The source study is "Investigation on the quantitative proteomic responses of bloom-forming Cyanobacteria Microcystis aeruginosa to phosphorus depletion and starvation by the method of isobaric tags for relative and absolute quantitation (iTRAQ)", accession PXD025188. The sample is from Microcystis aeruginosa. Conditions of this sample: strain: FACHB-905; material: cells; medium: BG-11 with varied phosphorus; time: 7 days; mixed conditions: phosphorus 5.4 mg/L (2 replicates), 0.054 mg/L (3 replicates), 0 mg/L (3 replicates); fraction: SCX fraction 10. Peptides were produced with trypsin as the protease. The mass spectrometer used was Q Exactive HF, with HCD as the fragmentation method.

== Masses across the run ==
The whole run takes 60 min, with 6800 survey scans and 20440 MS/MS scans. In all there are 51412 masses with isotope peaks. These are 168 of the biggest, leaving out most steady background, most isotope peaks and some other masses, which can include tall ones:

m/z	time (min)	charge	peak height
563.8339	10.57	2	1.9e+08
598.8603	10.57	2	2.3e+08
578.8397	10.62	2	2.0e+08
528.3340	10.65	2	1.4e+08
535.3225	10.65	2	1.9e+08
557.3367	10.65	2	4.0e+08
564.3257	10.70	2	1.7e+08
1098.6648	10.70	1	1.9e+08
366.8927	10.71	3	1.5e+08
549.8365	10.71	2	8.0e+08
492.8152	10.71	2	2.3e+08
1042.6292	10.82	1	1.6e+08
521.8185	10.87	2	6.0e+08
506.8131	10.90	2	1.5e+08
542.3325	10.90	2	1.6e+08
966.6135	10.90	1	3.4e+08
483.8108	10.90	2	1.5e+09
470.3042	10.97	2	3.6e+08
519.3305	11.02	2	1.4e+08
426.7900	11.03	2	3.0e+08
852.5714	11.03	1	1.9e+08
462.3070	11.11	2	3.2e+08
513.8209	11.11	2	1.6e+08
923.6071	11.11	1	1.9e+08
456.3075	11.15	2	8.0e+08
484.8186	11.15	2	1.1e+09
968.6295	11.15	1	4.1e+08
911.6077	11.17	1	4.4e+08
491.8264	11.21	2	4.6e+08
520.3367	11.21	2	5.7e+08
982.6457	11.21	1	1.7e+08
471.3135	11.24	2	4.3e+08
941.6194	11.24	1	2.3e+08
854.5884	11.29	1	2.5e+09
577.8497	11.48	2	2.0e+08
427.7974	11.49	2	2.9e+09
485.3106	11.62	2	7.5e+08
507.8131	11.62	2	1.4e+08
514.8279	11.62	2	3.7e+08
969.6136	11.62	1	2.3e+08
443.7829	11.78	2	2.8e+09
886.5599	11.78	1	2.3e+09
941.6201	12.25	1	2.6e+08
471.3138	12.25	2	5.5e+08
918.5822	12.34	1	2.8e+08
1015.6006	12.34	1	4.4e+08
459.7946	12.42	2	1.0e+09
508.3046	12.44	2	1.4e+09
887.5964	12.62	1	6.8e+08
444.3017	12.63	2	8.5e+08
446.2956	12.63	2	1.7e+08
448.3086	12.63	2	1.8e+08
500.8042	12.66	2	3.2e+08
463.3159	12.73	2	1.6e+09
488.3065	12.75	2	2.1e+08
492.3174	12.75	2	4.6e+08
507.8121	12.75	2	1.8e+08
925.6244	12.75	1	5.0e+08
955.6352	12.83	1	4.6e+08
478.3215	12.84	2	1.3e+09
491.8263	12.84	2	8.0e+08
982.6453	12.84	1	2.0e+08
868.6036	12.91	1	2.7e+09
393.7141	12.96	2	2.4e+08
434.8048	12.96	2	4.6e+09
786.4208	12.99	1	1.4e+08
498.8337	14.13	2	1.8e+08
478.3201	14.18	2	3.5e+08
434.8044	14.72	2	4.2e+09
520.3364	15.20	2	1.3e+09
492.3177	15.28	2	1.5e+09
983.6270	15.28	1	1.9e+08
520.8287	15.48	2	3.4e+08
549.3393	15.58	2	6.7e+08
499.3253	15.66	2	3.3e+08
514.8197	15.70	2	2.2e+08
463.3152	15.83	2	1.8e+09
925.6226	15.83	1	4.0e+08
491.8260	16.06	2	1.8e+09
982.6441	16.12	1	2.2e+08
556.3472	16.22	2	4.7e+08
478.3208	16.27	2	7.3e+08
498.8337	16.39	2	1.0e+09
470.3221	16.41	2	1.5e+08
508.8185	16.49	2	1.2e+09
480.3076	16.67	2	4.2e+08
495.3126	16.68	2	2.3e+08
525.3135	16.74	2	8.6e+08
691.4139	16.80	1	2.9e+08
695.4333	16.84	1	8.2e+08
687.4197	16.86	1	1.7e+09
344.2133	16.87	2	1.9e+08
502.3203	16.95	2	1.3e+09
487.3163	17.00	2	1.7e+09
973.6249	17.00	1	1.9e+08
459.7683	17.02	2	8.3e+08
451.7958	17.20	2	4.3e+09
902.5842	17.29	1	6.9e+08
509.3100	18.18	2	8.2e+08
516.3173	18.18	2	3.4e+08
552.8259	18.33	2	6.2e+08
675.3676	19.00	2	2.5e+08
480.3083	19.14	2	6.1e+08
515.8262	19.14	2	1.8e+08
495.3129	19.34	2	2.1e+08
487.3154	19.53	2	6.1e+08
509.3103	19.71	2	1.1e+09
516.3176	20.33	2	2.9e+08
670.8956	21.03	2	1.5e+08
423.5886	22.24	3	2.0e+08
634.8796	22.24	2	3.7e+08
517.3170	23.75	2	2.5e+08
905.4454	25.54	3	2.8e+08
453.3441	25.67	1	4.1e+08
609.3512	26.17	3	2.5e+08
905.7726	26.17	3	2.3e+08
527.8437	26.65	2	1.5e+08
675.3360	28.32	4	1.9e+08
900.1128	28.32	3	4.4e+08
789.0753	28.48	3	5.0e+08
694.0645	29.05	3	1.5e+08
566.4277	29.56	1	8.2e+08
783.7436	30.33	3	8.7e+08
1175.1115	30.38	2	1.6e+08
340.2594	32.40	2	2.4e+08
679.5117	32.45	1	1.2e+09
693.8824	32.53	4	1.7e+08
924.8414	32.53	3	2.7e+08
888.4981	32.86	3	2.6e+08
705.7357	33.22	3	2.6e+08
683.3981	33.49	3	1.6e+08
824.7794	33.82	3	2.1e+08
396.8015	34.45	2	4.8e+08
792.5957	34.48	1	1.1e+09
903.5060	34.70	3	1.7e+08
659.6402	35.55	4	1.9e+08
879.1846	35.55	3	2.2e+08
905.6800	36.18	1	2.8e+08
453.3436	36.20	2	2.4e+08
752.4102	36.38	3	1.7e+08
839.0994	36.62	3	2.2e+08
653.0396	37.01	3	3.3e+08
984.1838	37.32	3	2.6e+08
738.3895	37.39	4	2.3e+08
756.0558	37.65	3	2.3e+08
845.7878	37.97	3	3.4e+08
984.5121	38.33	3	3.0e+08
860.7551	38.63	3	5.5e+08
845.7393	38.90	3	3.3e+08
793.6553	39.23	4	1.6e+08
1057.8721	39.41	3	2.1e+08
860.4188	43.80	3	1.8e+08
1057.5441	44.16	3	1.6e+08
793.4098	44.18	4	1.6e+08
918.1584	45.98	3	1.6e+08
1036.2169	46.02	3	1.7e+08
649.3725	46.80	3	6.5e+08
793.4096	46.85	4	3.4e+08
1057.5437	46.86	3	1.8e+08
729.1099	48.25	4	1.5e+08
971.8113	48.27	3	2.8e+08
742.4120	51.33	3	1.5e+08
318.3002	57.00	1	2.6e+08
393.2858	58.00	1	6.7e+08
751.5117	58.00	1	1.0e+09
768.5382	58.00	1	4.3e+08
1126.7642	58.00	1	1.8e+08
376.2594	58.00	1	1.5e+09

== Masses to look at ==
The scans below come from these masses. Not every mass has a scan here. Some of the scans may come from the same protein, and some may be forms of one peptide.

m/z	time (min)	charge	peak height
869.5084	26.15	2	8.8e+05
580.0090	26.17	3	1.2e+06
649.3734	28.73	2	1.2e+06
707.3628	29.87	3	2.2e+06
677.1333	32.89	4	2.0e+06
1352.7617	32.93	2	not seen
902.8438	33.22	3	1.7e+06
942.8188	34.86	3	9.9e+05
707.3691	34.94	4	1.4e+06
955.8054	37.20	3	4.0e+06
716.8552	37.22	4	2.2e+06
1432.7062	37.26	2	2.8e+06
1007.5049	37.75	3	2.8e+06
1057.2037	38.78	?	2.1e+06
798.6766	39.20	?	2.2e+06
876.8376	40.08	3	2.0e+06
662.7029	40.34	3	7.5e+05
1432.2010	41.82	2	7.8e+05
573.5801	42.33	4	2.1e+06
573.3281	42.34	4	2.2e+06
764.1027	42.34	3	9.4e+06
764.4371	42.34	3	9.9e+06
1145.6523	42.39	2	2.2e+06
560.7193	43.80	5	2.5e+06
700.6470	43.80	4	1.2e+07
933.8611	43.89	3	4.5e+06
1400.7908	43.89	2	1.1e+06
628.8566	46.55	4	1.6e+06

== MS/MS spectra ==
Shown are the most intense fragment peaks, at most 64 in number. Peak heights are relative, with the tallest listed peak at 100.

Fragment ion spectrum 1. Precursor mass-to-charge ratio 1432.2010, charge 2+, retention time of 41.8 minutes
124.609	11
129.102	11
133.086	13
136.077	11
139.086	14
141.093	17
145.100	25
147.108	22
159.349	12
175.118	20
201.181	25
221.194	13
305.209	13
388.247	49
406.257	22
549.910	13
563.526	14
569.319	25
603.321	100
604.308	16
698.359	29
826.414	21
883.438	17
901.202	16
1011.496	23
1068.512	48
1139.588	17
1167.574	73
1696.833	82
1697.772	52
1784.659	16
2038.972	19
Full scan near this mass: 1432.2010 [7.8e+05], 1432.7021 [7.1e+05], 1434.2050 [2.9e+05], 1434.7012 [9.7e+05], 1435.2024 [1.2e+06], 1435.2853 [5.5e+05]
Hits:
1. (+304.21)-TYEQGQGVPC(+57.02)LFAVYQDATGQAR (confidence 0.90)
Protein: Ketol-acid reductoisomerase (NADP(+)) (ilvC, B0JRP2)
Assigned peaks: immonium Y (136.077) | y1 (175.118) | intact tag (305.209) | b1 (406.257) | b2 (569.319) | y6 (603.321) | b3 (698.359) | b4 (826.414) | b5 (883.438) | b6 (1011.496) | b7 (1068.512) | a8 (1139.588) | b8 (1167.574) | y15 (1696.833)

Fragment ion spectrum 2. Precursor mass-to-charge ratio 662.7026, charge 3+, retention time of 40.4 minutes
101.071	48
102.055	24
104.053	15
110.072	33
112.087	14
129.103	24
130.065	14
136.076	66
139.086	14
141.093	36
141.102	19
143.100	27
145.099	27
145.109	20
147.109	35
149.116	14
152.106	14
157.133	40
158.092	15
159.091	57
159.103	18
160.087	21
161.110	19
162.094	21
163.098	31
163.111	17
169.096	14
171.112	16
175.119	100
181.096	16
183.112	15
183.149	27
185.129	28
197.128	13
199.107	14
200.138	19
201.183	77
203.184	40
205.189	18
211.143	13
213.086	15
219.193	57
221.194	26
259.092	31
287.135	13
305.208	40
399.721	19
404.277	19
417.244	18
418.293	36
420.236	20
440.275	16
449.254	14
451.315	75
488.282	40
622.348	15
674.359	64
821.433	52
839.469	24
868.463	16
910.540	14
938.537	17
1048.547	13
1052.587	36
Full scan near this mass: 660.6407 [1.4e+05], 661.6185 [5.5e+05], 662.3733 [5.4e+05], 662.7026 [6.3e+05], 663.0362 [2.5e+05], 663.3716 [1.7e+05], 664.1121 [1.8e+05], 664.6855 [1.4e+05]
Hits:
1. LAQTRPTAVNLFWAIER (confidence 0.99)
Protein: Methylthioribose-1-phosphate isomerase (mtnA, B0JPT8)
Assigned peaks: immonium Q (101.071) | immonium E (102.055) | immonium R-NH3 (112.087) | a2 (157.133) | y1-NH3 (158.092) | immonium W (159.091) | y1 (175.119) | b2 (185.129) | y2-NH3 (287.135) | y3 (417.244) | b8^2 (420.236) | y4 (488.282) | y5 (674.359) | y6 (821.433) | b8 (839.469) | a9 (910.540) | b9 (938.537) | y8 (1048.547) | b10 (1052.587)

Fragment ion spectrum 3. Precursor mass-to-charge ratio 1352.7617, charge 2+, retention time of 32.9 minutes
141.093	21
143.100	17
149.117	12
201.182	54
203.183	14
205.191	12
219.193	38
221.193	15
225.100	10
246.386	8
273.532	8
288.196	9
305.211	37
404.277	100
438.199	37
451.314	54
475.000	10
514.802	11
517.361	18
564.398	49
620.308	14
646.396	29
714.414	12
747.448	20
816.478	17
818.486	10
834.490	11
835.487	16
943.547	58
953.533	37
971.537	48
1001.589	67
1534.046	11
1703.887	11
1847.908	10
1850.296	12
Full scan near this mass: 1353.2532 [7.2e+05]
Hits:
1. (+304.21)-VLETSHPPVYYLPPQDIK(+304.21) (confidence 0.99)
Protein: DUF427 domain-containing protein (MAE_06620, B0JPH3)
Assigned peaks: intact tag (305.211) | b1 (404.277) | y1 (451.314) | b2 (517.361) | y2 (564.398) | b3 (646.396) | b4 (747.448) | a6 (943.547) | b6-H2O (953.533) | b6 (971.537) | y6 (1001.589)

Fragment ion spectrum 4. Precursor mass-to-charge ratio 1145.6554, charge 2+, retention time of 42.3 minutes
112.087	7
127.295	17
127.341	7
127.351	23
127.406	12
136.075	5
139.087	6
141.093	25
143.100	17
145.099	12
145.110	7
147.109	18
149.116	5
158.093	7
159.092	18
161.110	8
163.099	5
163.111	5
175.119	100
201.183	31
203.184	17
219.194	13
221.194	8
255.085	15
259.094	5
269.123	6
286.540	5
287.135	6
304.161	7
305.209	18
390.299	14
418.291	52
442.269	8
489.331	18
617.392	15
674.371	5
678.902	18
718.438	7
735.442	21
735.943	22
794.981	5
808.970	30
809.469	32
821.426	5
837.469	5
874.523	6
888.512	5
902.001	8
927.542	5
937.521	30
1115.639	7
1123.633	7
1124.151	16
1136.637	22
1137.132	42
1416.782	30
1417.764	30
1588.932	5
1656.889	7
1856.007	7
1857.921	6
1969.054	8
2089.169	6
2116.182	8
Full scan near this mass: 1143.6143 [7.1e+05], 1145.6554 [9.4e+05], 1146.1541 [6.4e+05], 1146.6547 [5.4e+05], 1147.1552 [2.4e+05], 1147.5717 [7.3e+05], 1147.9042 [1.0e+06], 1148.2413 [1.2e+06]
Compared with scan 2, this peptide measures about 304.21 Da heavier. The peaks in common include that scan's y1, y5 and y6. Moved by the same mass: that scan's b2 to 489.331.
Hits:
1. (+304.21)-LAQTRPTAVNLFWAIER (confidence 0.99)
Protein: Methylthioribose-1-phosphate isomerase (mtnA, B0JPT8)
Assigned peaks: immonium R-NH3 (112.087) | y1-NH3 (158.093) | immonium W (159.092) | y1 (175.119) | y2-NH3 (287.135) | y2 (304.161) | a1 (390.299) | b1 (418.291) | b2 (489.331) | b3 (617.392) | y5 (674.371) | b10^2 (678.902) | b4 (718.438) | b11^2 (735.442) | b11^2 iso1 (735.943) | b12^2 (808.970) | b12^2 iso1 (809.469) | y6 (821.426) | y14^2 (837.469) | b13^2 (902.001) | b14^2 (937.521) | precursor-H2O^2 (1136.637) | precursor-NH3^2 (1137.132) | y12 (1416.782) | y14-NH3 (1656.889) | y16-NH3 (1856.007) | b16 (2116.182)

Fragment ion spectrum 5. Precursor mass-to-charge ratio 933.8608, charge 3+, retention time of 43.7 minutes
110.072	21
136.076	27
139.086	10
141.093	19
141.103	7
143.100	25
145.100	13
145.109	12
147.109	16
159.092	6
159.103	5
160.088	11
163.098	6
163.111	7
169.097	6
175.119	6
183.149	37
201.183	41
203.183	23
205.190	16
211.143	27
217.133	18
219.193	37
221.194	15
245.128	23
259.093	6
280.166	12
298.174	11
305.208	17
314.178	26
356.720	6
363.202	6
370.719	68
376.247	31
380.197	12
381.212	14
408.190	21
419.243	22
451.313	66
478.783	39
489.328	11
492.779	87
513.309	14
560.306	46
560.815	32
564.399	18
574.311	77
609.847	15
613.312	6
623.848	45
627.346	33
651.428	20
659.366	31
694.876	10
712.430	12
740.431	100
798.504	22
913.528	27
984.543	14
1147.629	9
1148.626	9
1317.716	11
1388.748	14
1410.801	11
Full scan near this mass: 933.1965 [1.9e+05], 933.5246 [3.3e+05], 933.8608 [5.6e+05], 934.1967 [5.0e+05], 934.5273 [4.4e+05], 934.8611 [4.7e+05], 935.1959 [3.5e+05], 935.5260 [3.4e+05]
Hits:
1. (+304.21)-AHNLPFYVAAPLSTVDFSLK(+304.21) as its M+1 isotope (confidence 0.99)
Protein: Methylthioribose-1-phosphate isomerase (mtnA, B0JPT8)
Assigned peaks: immonium H (110.072) | immonium Y (136.076) | int. AP-CO (141.103) | int. AP (169.097) | int. LP-CO (183.149) | int. LP (211.143) | int. PF-CO (217.133) | int. PF (245.128) | int. PLS-H2O (280.166) | int. PLS (298.174) | intact tag (305.208) | b3^2 (314.178) | b4^2 (370.719) | b1 (376.247) | int. PFY (408.190) | b5^2 (419.243) | y1 (451.313) | b6^2 (492.779) | b2 (513.309) | y2 (564.399) | b7^2 (574.311) | int. PLSTVD (613.312) | b8^2 (623.848) | b3 (627.346) | y3 (651.428) | b9^2 (659.366) | b10^2 (694.876) | b4 (740.431) | y4 (798.504) | y5 (913.528) | b6 (984.543) | b7 (1147.629) | b7 iso1 (1148.626) | b9 (1317.716) | b10 (1388.748) | y10 (1410.801)

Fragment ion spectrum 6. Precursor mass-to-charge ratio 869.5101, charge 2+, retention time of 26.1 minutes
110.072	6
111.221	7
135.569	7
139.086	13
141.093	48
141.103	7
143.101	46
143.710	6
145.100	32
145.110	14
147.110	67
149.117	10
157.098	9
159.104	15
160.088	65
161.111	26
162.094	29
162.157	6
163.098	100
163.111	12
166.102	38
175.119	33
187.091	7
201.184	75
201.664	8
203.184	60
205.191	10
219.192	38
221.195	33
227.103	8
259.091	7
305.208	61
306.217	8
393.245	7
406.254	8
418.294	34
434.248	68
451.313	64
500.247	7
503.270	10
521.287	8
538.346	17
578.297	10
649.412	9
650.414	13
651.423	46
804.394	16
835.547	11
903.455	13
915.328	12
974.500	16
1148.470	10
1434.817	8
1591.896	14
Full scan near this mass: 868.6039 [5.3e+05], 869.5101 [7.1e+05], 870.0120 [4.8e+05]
Hits:
1. (+304.21)-ESGPEVAVITK(+304.21) (confidence 0.98)
Protein: Methylthioribose-1-phosphate isomerase (mtnA, B0JPT8)
Assigned peaks: intact tag (305.208) | a1 (406.254) | b1 (434.248) | y1 (451.313) | b2-H2O (503.270) | b2 (521.287) | b3 (578.297) | b5 (804.394) | y5 (835.547) | b6 (903.455) | b7 (974.500)

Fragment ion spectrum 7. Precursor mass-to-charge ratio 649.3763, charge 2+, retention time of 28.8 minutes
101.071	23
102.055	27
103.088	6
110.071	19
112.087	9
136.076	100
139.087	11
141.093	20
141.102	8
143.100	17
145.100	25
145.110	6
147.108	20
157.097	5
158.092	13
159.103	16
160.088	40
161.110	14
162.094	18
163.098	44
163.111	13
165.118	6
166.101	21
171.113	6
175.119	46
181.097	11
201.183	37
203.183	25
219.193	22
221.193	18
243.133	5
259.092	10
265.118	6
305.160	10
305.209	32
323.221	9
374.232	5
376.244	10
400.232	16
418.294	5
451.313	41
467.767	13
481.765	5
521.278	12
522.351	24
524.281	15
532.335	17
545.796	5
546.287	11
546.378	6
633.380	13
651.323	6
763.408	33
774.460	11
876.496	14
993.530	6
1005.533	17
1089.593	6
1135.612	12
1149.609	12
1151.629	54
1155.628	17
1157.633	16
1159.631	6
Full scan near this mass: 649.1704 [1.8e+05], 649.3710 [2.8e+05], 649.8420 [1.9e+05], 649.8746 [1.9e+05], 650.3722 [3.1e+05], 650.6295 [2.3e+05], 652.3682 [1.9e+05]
Hits:
1. (+304.21)-AGVLETTFR (confidence 0.90)
Protein: Ketol-acid reductoisomerase (NADP(+)) (ilvC, B0JRP2)
Assigned peaks: immonium E (102.055) | immonium R-NH3 (112.087) | y1-NH3 (158.092) | y1 (175.119) | y2-NH3 (305.160) | intact tag (305.209) | b1 (376.244) | y4 (524.281) | b3 (532.335) | b5 (774.460)

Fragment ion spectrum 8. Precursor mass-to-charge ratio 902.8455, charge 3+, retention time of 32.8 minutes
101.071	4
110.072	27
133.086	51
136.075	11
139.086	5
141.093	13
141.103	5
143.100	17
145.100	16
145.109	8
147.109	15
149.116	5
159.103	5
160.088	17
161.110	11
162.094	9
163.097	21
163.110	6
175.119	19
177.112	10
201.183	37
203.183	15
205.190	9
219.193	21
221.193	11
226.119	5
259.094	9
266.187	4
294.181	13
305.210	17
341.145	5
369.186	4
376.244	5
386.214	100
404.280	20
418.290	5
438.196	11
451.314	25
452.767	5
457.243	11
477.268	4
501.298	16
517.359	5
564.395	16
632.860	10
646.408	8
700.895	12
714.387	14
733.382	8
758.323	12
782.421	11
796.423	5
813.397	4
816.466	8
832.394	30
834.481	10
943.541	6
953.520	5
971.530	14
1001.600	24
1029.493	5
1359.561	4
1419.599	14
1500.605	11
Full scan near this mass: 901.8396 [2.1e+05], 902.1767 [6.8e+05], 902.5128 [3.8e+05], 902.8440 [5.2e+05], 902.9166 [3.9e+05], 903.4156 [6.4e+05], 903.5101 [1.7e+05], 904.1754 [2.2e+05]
Hits:
1. (+304.21)-VLETSHPPVYYLPPQDIK(+304.21) as its M+2 isotope (confidence 0.99)
Protein: DUF427 domain-containing protein (MAE_06620, B0JPH3)
Assigned peaks: immonium Q (101.071) | immonium H (110.072) | immonium Y (136.075) | int. PPV (294.181) | intact tag (305.210) | int. PQD (341.145) | b1 (404.280) | int. PPQD (438.196) | y1 (451.314) | y5^2 (452.767) | int. PPVY (457.243) | b6-H2O^2 (477.268) | y6^2 (501.298) | b2 (517.359) | y2 (564.395) | b9^2 (632.860) | b3 (646.408) | b10^2 (714.387) | int. PPVYYL (733.382) | b5-H2O (816.466) | b5 (834.481) | a6 (943.541) | b6-H2O (953.520) | b6 (971.530) | y6 (1001.600)

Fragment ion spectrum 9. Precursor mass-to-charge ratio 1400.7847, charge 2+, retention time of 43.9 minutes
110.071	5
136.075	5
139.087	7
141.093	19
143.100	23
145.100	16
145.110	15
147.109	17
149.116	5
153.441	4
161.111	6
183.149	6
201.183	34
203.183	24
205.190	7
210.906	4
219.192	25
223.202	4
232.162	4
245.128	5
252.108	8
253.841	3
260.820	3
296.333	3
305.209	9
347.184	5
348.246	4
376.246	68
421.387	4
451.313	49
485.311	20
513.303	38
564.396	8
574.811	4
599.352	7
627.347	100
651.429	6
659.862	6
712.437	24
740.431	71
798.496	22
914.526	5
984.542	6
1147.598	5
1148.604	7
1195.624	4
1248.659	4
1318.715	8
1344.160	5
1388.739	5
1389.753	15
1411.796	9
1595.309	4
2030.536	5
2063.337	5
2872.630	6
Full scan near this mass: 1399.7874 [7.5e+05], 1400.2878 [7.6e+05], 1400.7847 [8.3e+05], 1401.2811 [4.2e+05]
Hits:
1. (+304.21)-AHNLPFYVAAPLSTVDFSLK(+304.21) as its M+2 isotope (confidence 0.99)
Protein: Methylthioribose-1-phosphate isomerase (mtnA, B0JPT8)
Assigned peaks: immonium H (110.071) | immonium Y (136.075) | int. PF (245.128) | int. HN (252.108) | intact tag (305.209) | a1 (348.246) | b1 (376.246) | y1 (451.313) | a2 (485.311) | b2 (513.303) | y2 (564.396) | a3 (599.352) | b3 (627.347) | y3 (651.429) | a4 (712.437) | b4 (740.431) | y4 (798.496) | b6 (984.542) | b7 (1147.598) | b7 iso1 (1148.604) | b10 (1388.739) | b10 iso1 (1389.753)

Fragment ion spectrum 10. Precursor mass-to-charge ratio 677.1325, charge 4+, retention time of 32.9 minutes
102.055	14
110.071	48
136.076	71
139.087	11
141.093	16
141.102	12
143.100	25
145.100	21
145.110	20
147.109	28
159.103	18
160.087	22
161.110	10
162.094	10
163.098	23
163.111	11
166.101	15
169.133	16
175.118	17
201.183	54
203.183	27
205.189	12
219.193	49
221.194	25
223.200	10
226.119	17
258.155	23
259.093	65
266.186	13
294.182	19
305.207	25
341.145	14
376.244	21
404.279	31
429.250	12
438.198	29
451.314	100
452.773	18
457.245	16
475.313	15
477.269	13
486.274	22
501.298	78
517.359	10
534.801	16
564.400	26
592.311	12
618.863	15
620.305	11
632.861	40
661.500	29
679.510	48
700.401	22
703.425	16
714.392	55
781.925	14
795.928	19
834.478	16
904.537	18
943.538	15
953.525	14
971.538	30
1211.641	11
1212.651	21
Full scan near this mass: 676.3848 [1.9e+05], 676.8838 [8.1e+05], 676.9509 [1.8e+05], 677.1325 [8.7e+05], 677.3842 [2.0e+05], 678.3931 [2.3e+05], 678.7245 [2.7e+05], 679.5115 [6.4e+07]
Hits:
1. (+304.21)-VLETSHPPVYYLPPQDIK(+304.21) as its M+1 isotope (confidence 0.99)
Protein: DUF427 domain-containing protein (MAE_06620, B0JPH3)
Assigned peaks: immonium E (102.055) | immonium H (110.071) | immonium Y (136.076) | int. PPV (294.182) | int. PQD (341.145) | b1 (404.279) | int. PPQD (438.198) | y1 (451.314) | y5^2 (452.773) | int. PPVY (457.245) | b6-H2O^2 (477.269) | b6^2 (486.274) | y6^2 (501.298) | b2 (517.359) | b7^2 (534.801) | y2 (564.400) | int. PPVYY (620.305) | b9^2 (632.861) | b10^2 (714.392) | b11^2 (795.928) | b5 (834.478) | y5 (904.537) | b6-H2O (953.525) | b6 (971.538)

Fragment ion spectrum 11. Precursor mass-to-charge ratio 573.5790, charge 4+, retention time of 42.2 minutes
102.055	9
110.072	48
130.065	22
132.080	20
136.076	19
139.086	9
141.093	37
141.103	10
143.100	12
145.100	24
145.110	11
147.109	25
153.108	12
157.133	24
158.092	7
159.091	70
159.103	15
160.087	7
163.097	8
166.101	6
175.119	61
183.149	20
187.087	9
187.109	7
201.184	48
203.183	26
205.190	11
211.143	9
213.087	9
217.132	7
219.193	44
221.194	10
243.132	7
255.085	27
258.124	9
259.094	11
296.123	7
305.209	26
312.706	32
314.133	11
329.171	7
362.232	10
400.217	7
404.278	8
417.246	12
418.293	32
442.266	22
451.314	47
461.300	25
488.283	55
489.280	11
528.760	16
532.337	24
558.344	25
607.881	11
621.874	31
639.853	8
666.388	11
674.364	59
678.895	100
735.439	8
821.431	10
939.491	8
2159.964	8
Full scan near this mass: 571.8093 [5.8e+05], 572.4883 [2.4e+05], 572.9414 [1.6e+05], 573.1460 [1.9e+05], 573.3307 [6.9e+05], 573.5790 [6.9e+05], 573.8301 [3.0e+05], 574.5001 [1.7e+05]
Hits:
1. (+304.21)-LAQTRPTAVNLFWAIER as its M+1 isotope (confidence 0.99)
Protein: Methylthioribose-1-phosphate isomerase (mtnA, B0JPT8)
Assigned peaks: immonium E (102.055) | y1-NH3 (158.092) | immonium W (159.091) | y1 (175.119) | y5-NH3^2 (329.171) | y3-NH3 (400.217) | y3 (417.246) | b1 (418.293) | y4 (488.283) | b9^2 (621.874) | y5 (674.364) | b10^2 (678.895) | b11^2 (735.439) | y6 (821.431)

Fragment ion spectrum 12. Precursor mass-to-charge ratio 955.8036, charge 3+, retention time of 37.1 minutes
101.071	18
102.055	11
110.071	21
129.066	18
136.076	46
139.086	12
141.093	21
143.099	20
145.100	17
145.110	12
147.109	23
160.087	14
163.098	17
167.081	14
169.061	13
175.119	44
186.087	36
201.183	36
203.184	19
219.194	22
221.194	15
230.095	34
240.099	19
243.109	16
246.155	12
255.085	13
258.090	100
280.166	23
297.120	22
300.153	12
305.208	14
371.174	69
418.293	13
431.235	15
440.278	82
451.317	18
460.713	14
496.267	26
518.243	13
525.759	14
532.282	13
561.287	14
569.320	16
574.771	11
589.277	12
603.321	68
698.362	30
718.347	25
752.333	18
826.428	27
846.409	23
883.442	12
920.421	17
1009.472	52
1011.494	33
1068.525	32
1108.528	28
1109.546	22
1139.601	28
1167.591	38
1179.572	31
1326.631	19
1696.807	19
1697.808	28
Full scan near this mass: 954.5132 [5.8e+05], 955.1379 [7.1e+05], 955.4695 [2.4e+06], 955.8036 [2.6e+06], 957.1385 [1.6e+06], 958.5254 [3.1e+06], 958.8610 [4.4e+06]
Hits:
1. (+304.21)-TYEQGQGVPC(+57.02)LFAVYQDATGQAR as its M+2 isotope (confidence 0.99)
Protein: Ketol-acid reductoisomerase (NADP(+)) (ilvC, B0JRP2)
Assigned peaks: immonium Q (101.071) | immonium E (102.055) | immonium Y (136.076) | y1 (175.119) | int. GQG (243.109) | y2 (246.155) | int. PC(+57.02)L (371.174) | y4 (431.235) | int. PC(+57.02)LF (518.243) | y5 (532.282) | b2 (569.320) | int. PC(+57.02)LFA (589.277) | y6 (603.321) | b3 (698.362) | y7 (718.347) | b4 (826.428) | y8 (846.409) | b5 (883.442) | y9 (1009.472) | b6 (1011.494) | b7 (1068.525) | y10 (1108.528) | a8 (1139.601) | b8 (1167.591) | y11 (1179.572) | y12 (1326.631) | y15 (1696.807) | y15 iso1 (1697.808)

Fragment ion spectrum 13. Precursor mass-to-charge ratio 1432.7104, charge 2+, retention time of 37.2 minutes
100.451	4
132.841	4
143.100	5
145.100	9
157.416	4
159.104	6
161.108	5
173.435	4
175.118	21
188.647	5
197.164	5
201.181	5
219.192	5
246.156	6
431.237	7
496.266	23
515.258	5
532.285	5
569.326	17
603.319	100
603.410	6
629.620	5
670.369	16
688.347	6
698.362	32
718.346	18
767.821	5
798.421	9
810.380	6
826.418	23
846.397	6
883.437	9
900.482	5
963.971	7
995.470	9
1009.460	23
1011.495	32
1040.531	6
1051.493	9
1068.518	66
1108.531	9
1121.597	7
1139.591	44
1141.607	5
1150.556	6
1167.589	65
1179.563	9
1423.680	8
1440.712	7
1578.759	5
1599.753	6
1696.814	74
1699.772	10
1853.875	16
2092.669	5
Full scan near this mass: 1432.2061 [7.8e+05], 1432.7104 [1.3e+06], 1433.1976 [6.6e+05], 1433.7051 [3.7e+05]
Hits:
1. (+304.21)-TYEQGQGVPC(+57.02)LFAVYQDATGQAR as its M+1 isotope (confidence 0.99)
Protein: Ketol-acid reductoisomerase (NADP(+)) (ilvC, B0JRP2)
Assigned peaks: y1 (175.118) | y2 (246.156) | y4 (431.237) | y5-NH3 (515.258) | y5 (532.285) | b2 (569.326) | y6 (603.319) | a3 (670.369) | int. PC(+57.02)LFAV (688.347) | b3 (698.362) | y7 (718.346) | a4 (798.421) | b4 (826.418) | y8 (846.397) | b5 (883.437) | y9 (1009.460) | b6 (1011.495) | a7 (1040.531) | b7-NH3 (1051.493) | b7 (1068.518) | y10 (1108.531) | a8 (1139.591) | b8-NH3 (1150.556) | b8 (1167.589) | y11 (1179.563) | precursor-NH3^2 (1423.680) | y14 (1599.753) | y15 (1696.814)

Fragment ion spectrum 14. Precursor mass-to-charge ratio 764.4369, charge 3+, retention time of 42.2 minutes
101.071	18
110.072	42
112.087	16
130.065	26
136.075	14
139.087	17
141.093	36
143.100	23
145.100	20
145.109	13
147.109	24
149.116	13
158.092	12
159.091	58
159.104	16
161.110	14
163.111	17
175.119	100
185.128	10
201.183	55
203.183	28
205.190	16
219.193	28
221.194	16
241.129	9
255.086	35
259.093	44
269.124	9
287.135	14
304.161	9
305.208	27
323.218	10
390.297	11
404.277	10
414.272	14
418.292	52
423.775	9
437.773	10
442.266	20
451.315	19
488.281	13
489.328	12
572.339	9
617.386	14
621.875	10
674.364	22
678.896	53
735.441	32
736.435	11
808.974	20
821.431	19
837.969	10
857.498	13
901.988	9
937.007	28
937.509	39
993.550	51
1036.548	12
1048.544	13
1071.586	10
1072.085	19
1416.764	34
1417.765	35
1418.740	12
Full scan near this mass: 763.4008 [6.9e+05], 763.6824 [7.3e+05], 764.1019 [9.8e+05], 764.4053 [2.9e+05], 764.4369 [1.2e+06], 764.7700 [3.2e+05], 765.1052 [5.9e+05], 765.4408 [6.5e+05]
Hits:
1. (+304.21)-LAQTRPTAVNLFWAIER as its M+1 isotope (confidence 0.99)
Protein: Methylthioribose-1-phosphate isomerase (mtnA, B0JPT8)
Assigned peaks: immonium Q (101.071) | immonium R-NH3 (112.087) | y1-NH3 (158.092) | immonium W (159.091) | y1 (175.119) | y2-NH3 (287.135) | y2 (304.161) | a1 (390.297) | b1 (418.292) | b5^2 (437.773) | y4 (488.281) | b2 (489.328) | b8^2 (572.339) | b3 (617.386) | b9^2 (621.875) | y5 (674.364) | b10^2 (678.896) | b11^2 (735.441) | b12^2 (808.974) | y6 (821.431) | b5-NH3 (857.498) | y16^2 (937.007) | y16^2 iso1 (937.509) | y8 (1048.544) | y12 (1416.764) | y12 iso1 (1417.765)

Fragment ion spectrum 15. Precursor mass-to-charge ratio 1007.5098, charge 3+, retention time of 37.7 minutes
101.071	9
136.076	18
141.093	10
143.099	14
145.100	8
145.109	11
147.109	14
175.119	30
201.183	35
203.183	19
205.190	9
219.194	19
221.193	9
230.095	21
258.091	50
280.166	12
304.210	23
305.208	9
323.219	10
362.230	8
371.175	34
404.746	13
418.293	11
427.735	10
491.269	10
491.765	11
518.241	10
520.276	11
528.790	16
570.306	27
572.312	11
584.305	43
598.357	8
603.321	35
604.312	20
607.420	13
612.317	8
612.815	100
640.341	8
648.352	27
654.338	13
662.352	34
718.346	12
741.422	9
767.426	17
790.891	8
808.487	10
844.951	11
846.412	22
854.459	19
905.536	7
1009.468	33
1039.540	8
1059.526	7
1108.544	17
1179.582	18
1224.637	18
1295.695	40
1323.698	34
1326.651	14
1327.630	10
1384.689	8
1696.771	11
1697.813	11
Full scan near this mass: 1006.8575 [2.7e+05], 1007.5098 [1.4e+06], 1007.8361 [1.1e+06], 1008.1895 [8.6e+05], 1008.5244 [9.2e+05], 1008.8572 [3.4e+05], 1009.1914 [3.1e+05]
Hits:
1. (+304.21)-RTYEQGQGVPC(+57.02)LFAVYQDATGQAR as its M+1 isotope (confidence 0.99)
Protein: Ketol-acid reductoisomerase (NADP(+)) (ilvC, B0JRP2)
Assigned peaks: immonium Q (101.071) | immonium Y (136.076) | y1 (175.119) | int. PC(+57.02)-CO (230.095) | int. PC(+57.02) (258.091) | int. PC(+57.02)L (371.175) | b4^2 (427.735) | b5^2 (491.765) | int. PC(+57.02)LF (518.241) | b6^2 (520.276) | b7^2 (584.305) | y6 (603.321) | b8-NH3^2 (604.312) | b8^2 (612.815) | b9^2 (662.352) | y7 (718.346) | b11^2 (790.891) | y8 (846.412) | b4 (854.459) | y9 (1009.468) | b6 (1039.540) | y10 (1108.544) | y11 (1179.582) | b8 (1224.637) | a9 (1295.695) | b9 (1323.698) | y12 (1326.651)

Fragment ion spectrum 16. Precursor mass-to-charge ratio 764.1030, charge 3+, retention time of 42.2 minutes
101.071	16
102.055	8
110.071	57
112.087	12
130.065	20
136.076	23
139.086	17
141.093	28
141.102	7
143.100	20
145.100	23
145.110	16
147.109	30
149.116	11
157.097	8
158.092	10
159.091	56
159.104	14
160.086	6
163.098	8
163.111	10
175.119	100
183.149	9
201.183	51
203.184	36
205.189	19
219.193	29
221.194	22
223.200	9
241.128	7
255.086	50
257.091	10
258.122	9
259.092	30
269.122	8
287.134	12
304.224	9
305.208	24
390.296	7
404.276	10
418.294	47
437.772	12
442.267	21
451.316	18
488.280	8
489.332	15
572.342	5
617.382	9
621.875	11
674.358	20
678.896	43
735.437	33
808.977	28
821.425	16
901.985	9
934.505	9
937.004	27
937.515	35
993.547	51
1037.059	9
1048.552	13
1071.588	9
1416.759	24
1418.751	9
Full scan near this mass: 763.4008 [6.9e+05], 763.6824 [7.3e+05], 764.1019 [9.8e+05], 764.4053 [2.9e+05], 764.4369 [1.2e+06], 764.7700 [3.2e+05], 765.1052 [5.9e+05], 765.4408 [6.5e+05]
The same neutral mass as scan 4, in a different charge state and at about the same time. The peaks in common include scan 4's b3, b10^2, b11^2, b12^2, y1, y5, y6 and y12.
Hits:
1. (+304.21)-LAQTRPTAVNLFWAIER (confidence 0.99)
Protein: Methylthioribose-1-phosphate isomerase (mtnA, B0JPT8)
Assigned peaks: immonium Q (101.071) | immonium E (102.055) | immonium R-NH3 (112.087) | y1-NH3 (158.092) | immonium W (159.091) | y1 (175.119) | int. WA (258.122) | y2-NH3 (287.134) | a1 (390.296) | b1 (418.294) | b5^2 (437.772) | y4 (488.280) | b2 (489.332) | b8^2 (572.342) | b3 (617.382) | b9^2 (621.875) | y5 (674.358) | b10^2 (678.896) | b11^2 (735.437) | b12^2 (808.977) | y6 (821.425) | y7 (934.505) | y16^2 (937.004) | y8 (1048.552) | y12 (1416.759)

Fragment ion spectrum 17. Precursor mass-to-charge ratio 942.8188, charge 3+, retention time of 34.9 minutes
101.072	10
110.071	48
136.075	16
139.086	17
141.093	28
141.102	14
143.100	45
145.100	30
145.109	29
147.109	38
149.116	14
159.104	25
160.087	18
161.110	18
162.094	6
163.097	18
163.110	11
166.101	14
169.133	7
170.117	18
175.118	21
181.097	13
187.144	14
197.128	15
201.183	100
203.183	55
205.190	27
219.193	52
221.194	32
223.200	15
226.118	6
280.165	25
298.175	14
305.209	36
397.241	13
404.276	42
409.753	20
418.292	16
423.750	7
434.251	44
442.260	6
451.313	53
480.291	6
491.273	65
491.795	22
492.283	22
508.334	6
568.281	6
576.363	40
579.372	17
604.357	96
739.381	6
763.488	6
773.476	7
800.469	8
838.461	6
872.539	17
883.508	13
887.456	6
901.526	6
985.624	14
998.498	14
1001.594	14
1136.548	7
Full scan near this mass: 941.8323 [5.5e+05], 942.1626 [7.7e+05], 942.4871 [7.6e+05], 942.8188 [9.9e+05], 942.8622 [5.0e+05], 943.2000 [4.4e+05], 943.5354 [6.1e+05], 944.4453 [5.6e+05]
Hits:
1. (+304.21)-EGIPVTVITDSMAAHC(+57.02)MQQK(+304.21) as its M+2 isotope (confidence 0.98)
Protein: Methylthioribose-1-phosphate isomerase (mtnA, B0JPT8)
Assigned peaks: immonium H (110.071) | int. PVT-H2O (280.165) | int. PVT (298.175) | intact tag (305.209) | int. PVTV (397.241) | b1 (434.251) | y1 (451.313) | b2 (491.273) | y6^2 (568.281) | a3 (576.363) | y2 (579.372) | b3 (604.357) | b5 (800.469) | y4 (838.461) | b6-H2O (883.508) | b6 (901.526) | y5 (998.498)

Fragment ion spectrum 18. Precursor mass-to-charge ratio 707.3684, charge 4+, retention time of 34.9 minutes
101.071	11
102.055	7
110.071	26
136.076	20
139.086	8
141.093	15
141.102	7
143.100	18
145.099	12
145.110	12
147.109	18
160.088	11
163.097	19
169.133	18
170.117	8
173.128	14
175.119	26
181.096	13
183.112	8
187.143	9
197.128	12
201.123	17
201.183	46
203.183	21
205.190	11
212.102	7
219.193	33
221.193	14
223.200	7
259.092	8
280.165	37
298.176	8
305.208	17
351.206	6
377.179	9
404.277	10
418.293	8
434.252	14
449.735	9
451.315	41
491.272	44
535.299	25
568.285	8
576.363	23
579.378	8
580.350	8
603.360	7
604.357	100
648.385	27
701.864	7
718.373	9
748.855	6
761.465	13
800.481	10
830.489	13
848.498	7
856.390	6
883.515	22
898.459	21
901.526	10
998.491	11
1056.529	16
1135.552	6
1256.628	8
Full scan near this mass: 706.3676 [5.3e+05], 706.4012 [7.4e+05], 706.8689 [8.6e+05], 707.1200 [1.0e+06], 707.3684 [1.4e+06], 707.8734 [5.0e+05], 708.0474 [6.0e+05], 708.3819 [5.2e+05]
Hits:
1. (+304.21)-EGIPVTVITDSMAAHC(+57.02)MQQK(+304.21) as its M+2 isotope (confidence 0.99)
Protein: Methylthioribose-1-phosphate isomerase (mtnA, B0JPT8)
Assigned peaks: immonium Q (101.071) | immonium E (102.055) | immonium H (110.071) | int. PVT-H2O (280.165) | int. PVT (298.176) | intact tag (305.208) | b1 (434.252) | y1 (451.315) | b2 (491.272) | y6^2 (568.285) | a3 (576.363) | y2 (579.378) | b3 (604.357) | b5 (800.481) | y12^2 (856.390) | b6-H2O (883.515) | b6 (901.526) | y5 (998.491) | y6 (1135.552)

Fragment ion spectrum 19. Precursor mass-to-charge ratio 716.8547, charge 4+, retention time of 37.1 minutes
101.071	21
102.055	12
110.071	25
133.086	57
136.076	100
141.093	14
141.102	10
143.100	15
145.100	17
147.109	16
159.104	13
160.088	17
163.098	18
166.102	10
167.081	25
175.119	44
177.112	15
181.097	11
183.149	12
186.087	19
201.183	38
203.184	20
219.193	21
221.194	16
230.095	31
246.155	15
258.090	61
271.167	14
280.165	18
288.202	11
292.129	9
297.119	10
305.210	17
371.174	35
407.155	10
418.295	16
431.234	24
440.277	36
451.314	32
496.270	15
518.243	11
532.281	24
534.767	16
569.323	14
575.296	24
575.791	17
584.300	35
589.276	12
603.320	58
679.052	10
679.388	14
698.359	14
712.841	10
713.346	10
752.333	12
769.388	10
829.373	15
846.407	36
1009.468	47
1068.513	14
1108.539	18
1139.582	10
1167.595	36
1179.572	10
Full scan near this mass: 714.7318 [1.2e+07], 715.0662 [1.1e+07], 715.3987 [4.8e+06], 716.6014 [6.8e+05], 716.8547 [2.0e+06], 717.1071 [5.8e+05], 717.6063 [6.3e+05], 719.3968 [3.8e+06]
Hits:
1. (+304.21)-TYEQGQGVPC(+57.02)LFAVYQDATGQAR as its M+1 isotope (confidence 0.99)
Protein: Ketol-acid reductoisomerase (NADP(+)) (ilvC, B0JRP2)
Assigned peaks: immonium Q (101.071) | immonium E (102.055) | immonium Y (136.076) | y1 (175.119) | y2 (246.155) | intact tag (305.210) | int. PC(+57.02)L (371.174) | int. YQD (407.155) | y4 (431.234) | int. PC(+57.02)LF (518.243) | y5 (532.281) | b2 (569.323) | int. PC(+57.02)LFA (589.276) | y6 (603.320) | b3 (698.359) | y8-NH3 (829.373) | y8 (846.407) | y9 (1009.468) | b7 (1068.513) | y10 (1108.539) | b8 (1167.595) | y11 (1179.572)

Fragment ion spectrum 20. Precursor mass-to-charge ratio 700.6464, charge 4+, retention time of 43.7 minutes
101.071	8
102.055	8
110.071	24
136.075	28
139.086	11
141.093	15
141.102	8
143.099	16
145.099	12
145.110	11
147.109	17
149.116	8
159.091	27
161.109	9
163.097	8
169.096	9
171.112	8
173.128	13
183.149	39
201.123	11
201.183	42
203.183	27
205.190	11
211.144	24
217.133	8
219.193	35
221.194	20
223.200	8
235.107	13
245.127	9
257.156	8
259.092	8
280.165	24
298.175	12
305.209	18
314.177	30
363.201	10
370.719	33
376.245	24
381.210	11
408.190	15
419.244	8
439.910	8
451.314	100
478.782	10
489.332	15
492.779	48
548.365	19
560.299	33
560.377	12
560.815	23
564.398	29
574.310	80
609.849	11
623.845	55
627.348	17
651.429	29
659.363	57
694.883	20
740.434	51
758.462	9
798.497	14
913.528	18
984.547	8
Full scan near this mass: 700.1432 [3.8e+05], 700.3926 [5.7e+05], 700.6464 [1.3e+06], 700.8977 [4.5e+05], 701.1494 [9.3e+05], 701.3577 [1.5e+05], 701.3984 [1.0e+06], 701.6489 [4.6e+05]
Hits:
1. (+304.21)-AHNLPFYVAAPLSTVDFSLK(+304.21) as its M+1 isotope (confidence 0.99)
Protein: Methylthioribose-1-phosphate isomerase (mtnA, B0JPT8)
Assigned peaks: immonium H (110.071) | immonium Y (136.075) | int. AP-CO (141.102) | int. AP (169.096) | int. VA (171.112) | int. LS-CO (173.128) | int. LP-CO (183.149) | int. LS (201.123) | int. LP (211.144) | int. PF-CO (217.133) | int. FS (235.107) | int. PF (245.127) | b2^2 (257.156) | int. PLS-H2O (280.165) | int. PLS (298.175) | intact tag (305.209) | b3^2 (314.177) | b4^2 (370.719) | b1 (376.245) | int. PFY (408.190) | b5^2 (419.244) | y1 (451.314) | b6^2 (492.779) | y2 (564.398) | b7^2 (574.310) | b8^2 (623.845) | b3 (627.348) | y3 (651.429) | b9^2 (659.363) | b10^2 (694.883) | b4 (740.434) | y4 (798.497) | y5 (913.528) | b6 (984.547)

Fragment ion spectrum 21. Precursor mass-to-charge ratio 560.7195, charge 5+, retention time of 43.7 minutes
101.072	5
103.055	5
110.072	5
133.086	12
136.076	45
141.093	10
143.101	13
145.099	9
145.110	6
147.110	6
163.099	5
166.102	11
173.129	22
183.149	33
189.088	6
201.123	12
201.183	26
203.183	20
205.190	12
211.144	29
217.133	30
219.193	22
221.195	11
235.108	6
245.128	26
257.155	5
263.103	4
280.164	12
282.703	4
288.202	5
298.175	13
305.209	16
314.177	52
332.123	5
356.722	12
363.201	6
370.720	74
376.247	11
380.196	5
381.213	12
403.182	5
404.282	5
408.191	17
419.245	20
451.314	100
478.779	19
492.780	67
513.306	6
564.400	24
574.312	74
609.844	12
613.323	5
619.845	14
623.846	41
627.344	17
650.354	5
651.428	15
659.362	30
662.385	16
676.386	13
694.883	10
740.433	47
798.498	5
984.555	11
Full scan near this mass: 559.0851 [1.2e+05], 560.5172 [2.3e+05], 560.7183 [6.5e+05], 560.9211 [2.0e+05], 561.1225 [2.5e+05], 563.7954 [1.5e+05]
Hits:
1. (+304.21)-AHNLPFYVAAPLSTVDFSLK(+304.21) as its M+1 isotope (confidence 0.99)
Protein: Methylthioribose-1-phosphate isomerase (mtnA, B0JPT8)
Assigned peaks: immonium H (110.072) | immonium Y (136.076) | int. LS-CO (173.129) | int. LP-CO (183.149) | int. ST (189.088) | int. LS (201.123) | int. LP (211.144) | int. PF-CO (217.133) | int. FS (235.108) | int. PF (245.128) | b2^2 (257.155) | int. DF (263.103) | int. PLS-H2O (280.164) | y2^2 (282.703) | int. PLS (298.175) | intact tag (305.209) | b3^2 (314.177) | b4^2 (370.720) | b1 (376.247) | int. STVD (403.182) | int. PFY (408.191) | b5^2 (419.245) | y1 (451.314) | b6^2 (492.780) | b2 (513.306) | y2 (564.400) | b7^2 (574.312) | b8^2 (623.846) | b3 (627.344) | b9-H2O^2 (650.354) | y3 (651.428) | b9^2 (659.362) | b10^2 (694.883) | b4 (740.433) | y4 (798.498) | b6 (984.555)

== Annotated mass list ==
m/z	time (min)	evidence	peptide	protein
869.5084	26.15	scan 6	(+304.21)-ESGPEVAVITK(+304.21)	mtnA
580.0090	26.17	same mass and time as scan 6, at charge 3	(+304.21)-ESGPEVAVITK(+304.21)	mtnA
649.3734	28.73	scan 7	(+304.21)-AGVLETTFR	ilvC
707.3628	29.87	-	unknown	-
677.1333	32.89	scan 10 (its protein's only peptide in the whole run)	(+304.21)-VLETSHPPVYYLPPQDIK(+304.21) as its M+1 isotope	DUF427 domain-containing protein (B0JPH3) (rests on one peptide)
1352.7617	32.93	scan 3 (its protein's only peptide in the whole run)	(+304.21)-VLETSHPPVYYLPPQDIK(+304.21)	DUF427 domain-containing protein (B0JPH3) (rests on one peptide)
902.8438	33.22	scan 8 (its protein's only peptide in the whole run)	(+304.21)-VLETSHPPVYYLPPQDIK(+304.21) as its M+2 isotope	DUF427 domain-containing protein (B0JPH3) (rests on one peptide)
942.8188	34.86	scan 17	(+304.21)-EGIPVTVITDSMAAHC(+57.02)MQQK(+304.21) as its M+2 isotope	mtnA
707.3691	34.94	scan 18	(+304.21)-EGIPVTVITDSMAAHC(+57.02)MQQK(+304.21) as its M+2 isotope	mtnA
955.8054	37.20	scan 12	(+304.21)-TYEQGQGVPC(+57.02)LFAVYQDATGQAR as its M+2 isotope	ilvC
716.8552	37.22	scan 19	(+304.21)-TYEQGQGVPC(+57.02)LFAVYQDATGQAR as its M+1 isotope	ilvC
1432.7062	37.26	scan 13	(+304.21)-TYEQGQGVPC(+57.02)LFAVYQDATGQAR as its M+1 isotope	ilvC
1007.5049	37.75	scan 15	(+304.21)-RTYEQGQGVPC(+57.02)LFAVYQDATGQAR as its M+1 isotope	ilvC
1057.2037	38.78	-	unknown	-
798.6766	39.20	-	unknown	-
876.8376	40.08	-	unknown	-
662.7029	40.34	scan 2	LAQTRPTAVNLFWAIER	mtnA
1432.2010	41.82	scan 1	(+304.21)-TYEQGQGVPC(+57.02)LFAVYQDATGQAR	ilvC
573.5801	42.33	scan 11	(+304.21)-LAQTRPTAVNLFWAIER as its M+1 isotope	mtnA
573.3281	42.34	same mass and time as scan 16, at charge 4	(+304.21)-LAQTRPTAVNLFWAIER	mtnA
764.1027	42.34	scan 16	(+304.21)-LAQTRPTAVNLFWAIER	mtnA
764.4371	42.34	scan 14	(+304.21)-LAQTRPTAVNLFWAIER as its M+1 isotope	mtnA
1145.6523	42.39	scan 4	(+304.21)-LAQTRPTAVNLFWAIER	mtnA
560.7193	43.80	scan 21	(+304.21)-AHNLPFYVAAPLSTVDFSLK(+304.21) as its M+1 isotope	mtnA
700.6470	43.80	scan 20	(+304.21)-AHNLPFYVAAPLSTVDFSLK(+304.21) as its M+1 isotope	mtnA
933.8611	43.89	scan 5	(+304.21)-AHNLPFYVAAPLSTVDFSLK(+304.21) as its M+1 isotope	mtnA
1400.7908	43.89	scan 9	(+304.21)-AHNLPFYVAAPLSTVDFSLK(+304.21) as its M+2 isotope	mtnA
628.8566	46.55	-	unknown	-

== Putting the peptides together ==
- Scans 1, 7, 12, 13, 15 and 19: 3 peptides of Ketol-acid reductoisomerase (NADP(+)) (ilvC, B0JRP2). These scans cover residues 139-162 and 177-185 of its 330 residues.
- Scans 2, 4, 5, 6, 9, 11, 14, 16, 17, 18, 20 and 21: 4 peptides of Methylthioribose-1-phosphate isomerase (mtnA, B0JPT8). These scans cover residues 93-109, 116-126, 218-237 and 270-289 of its 353 residues.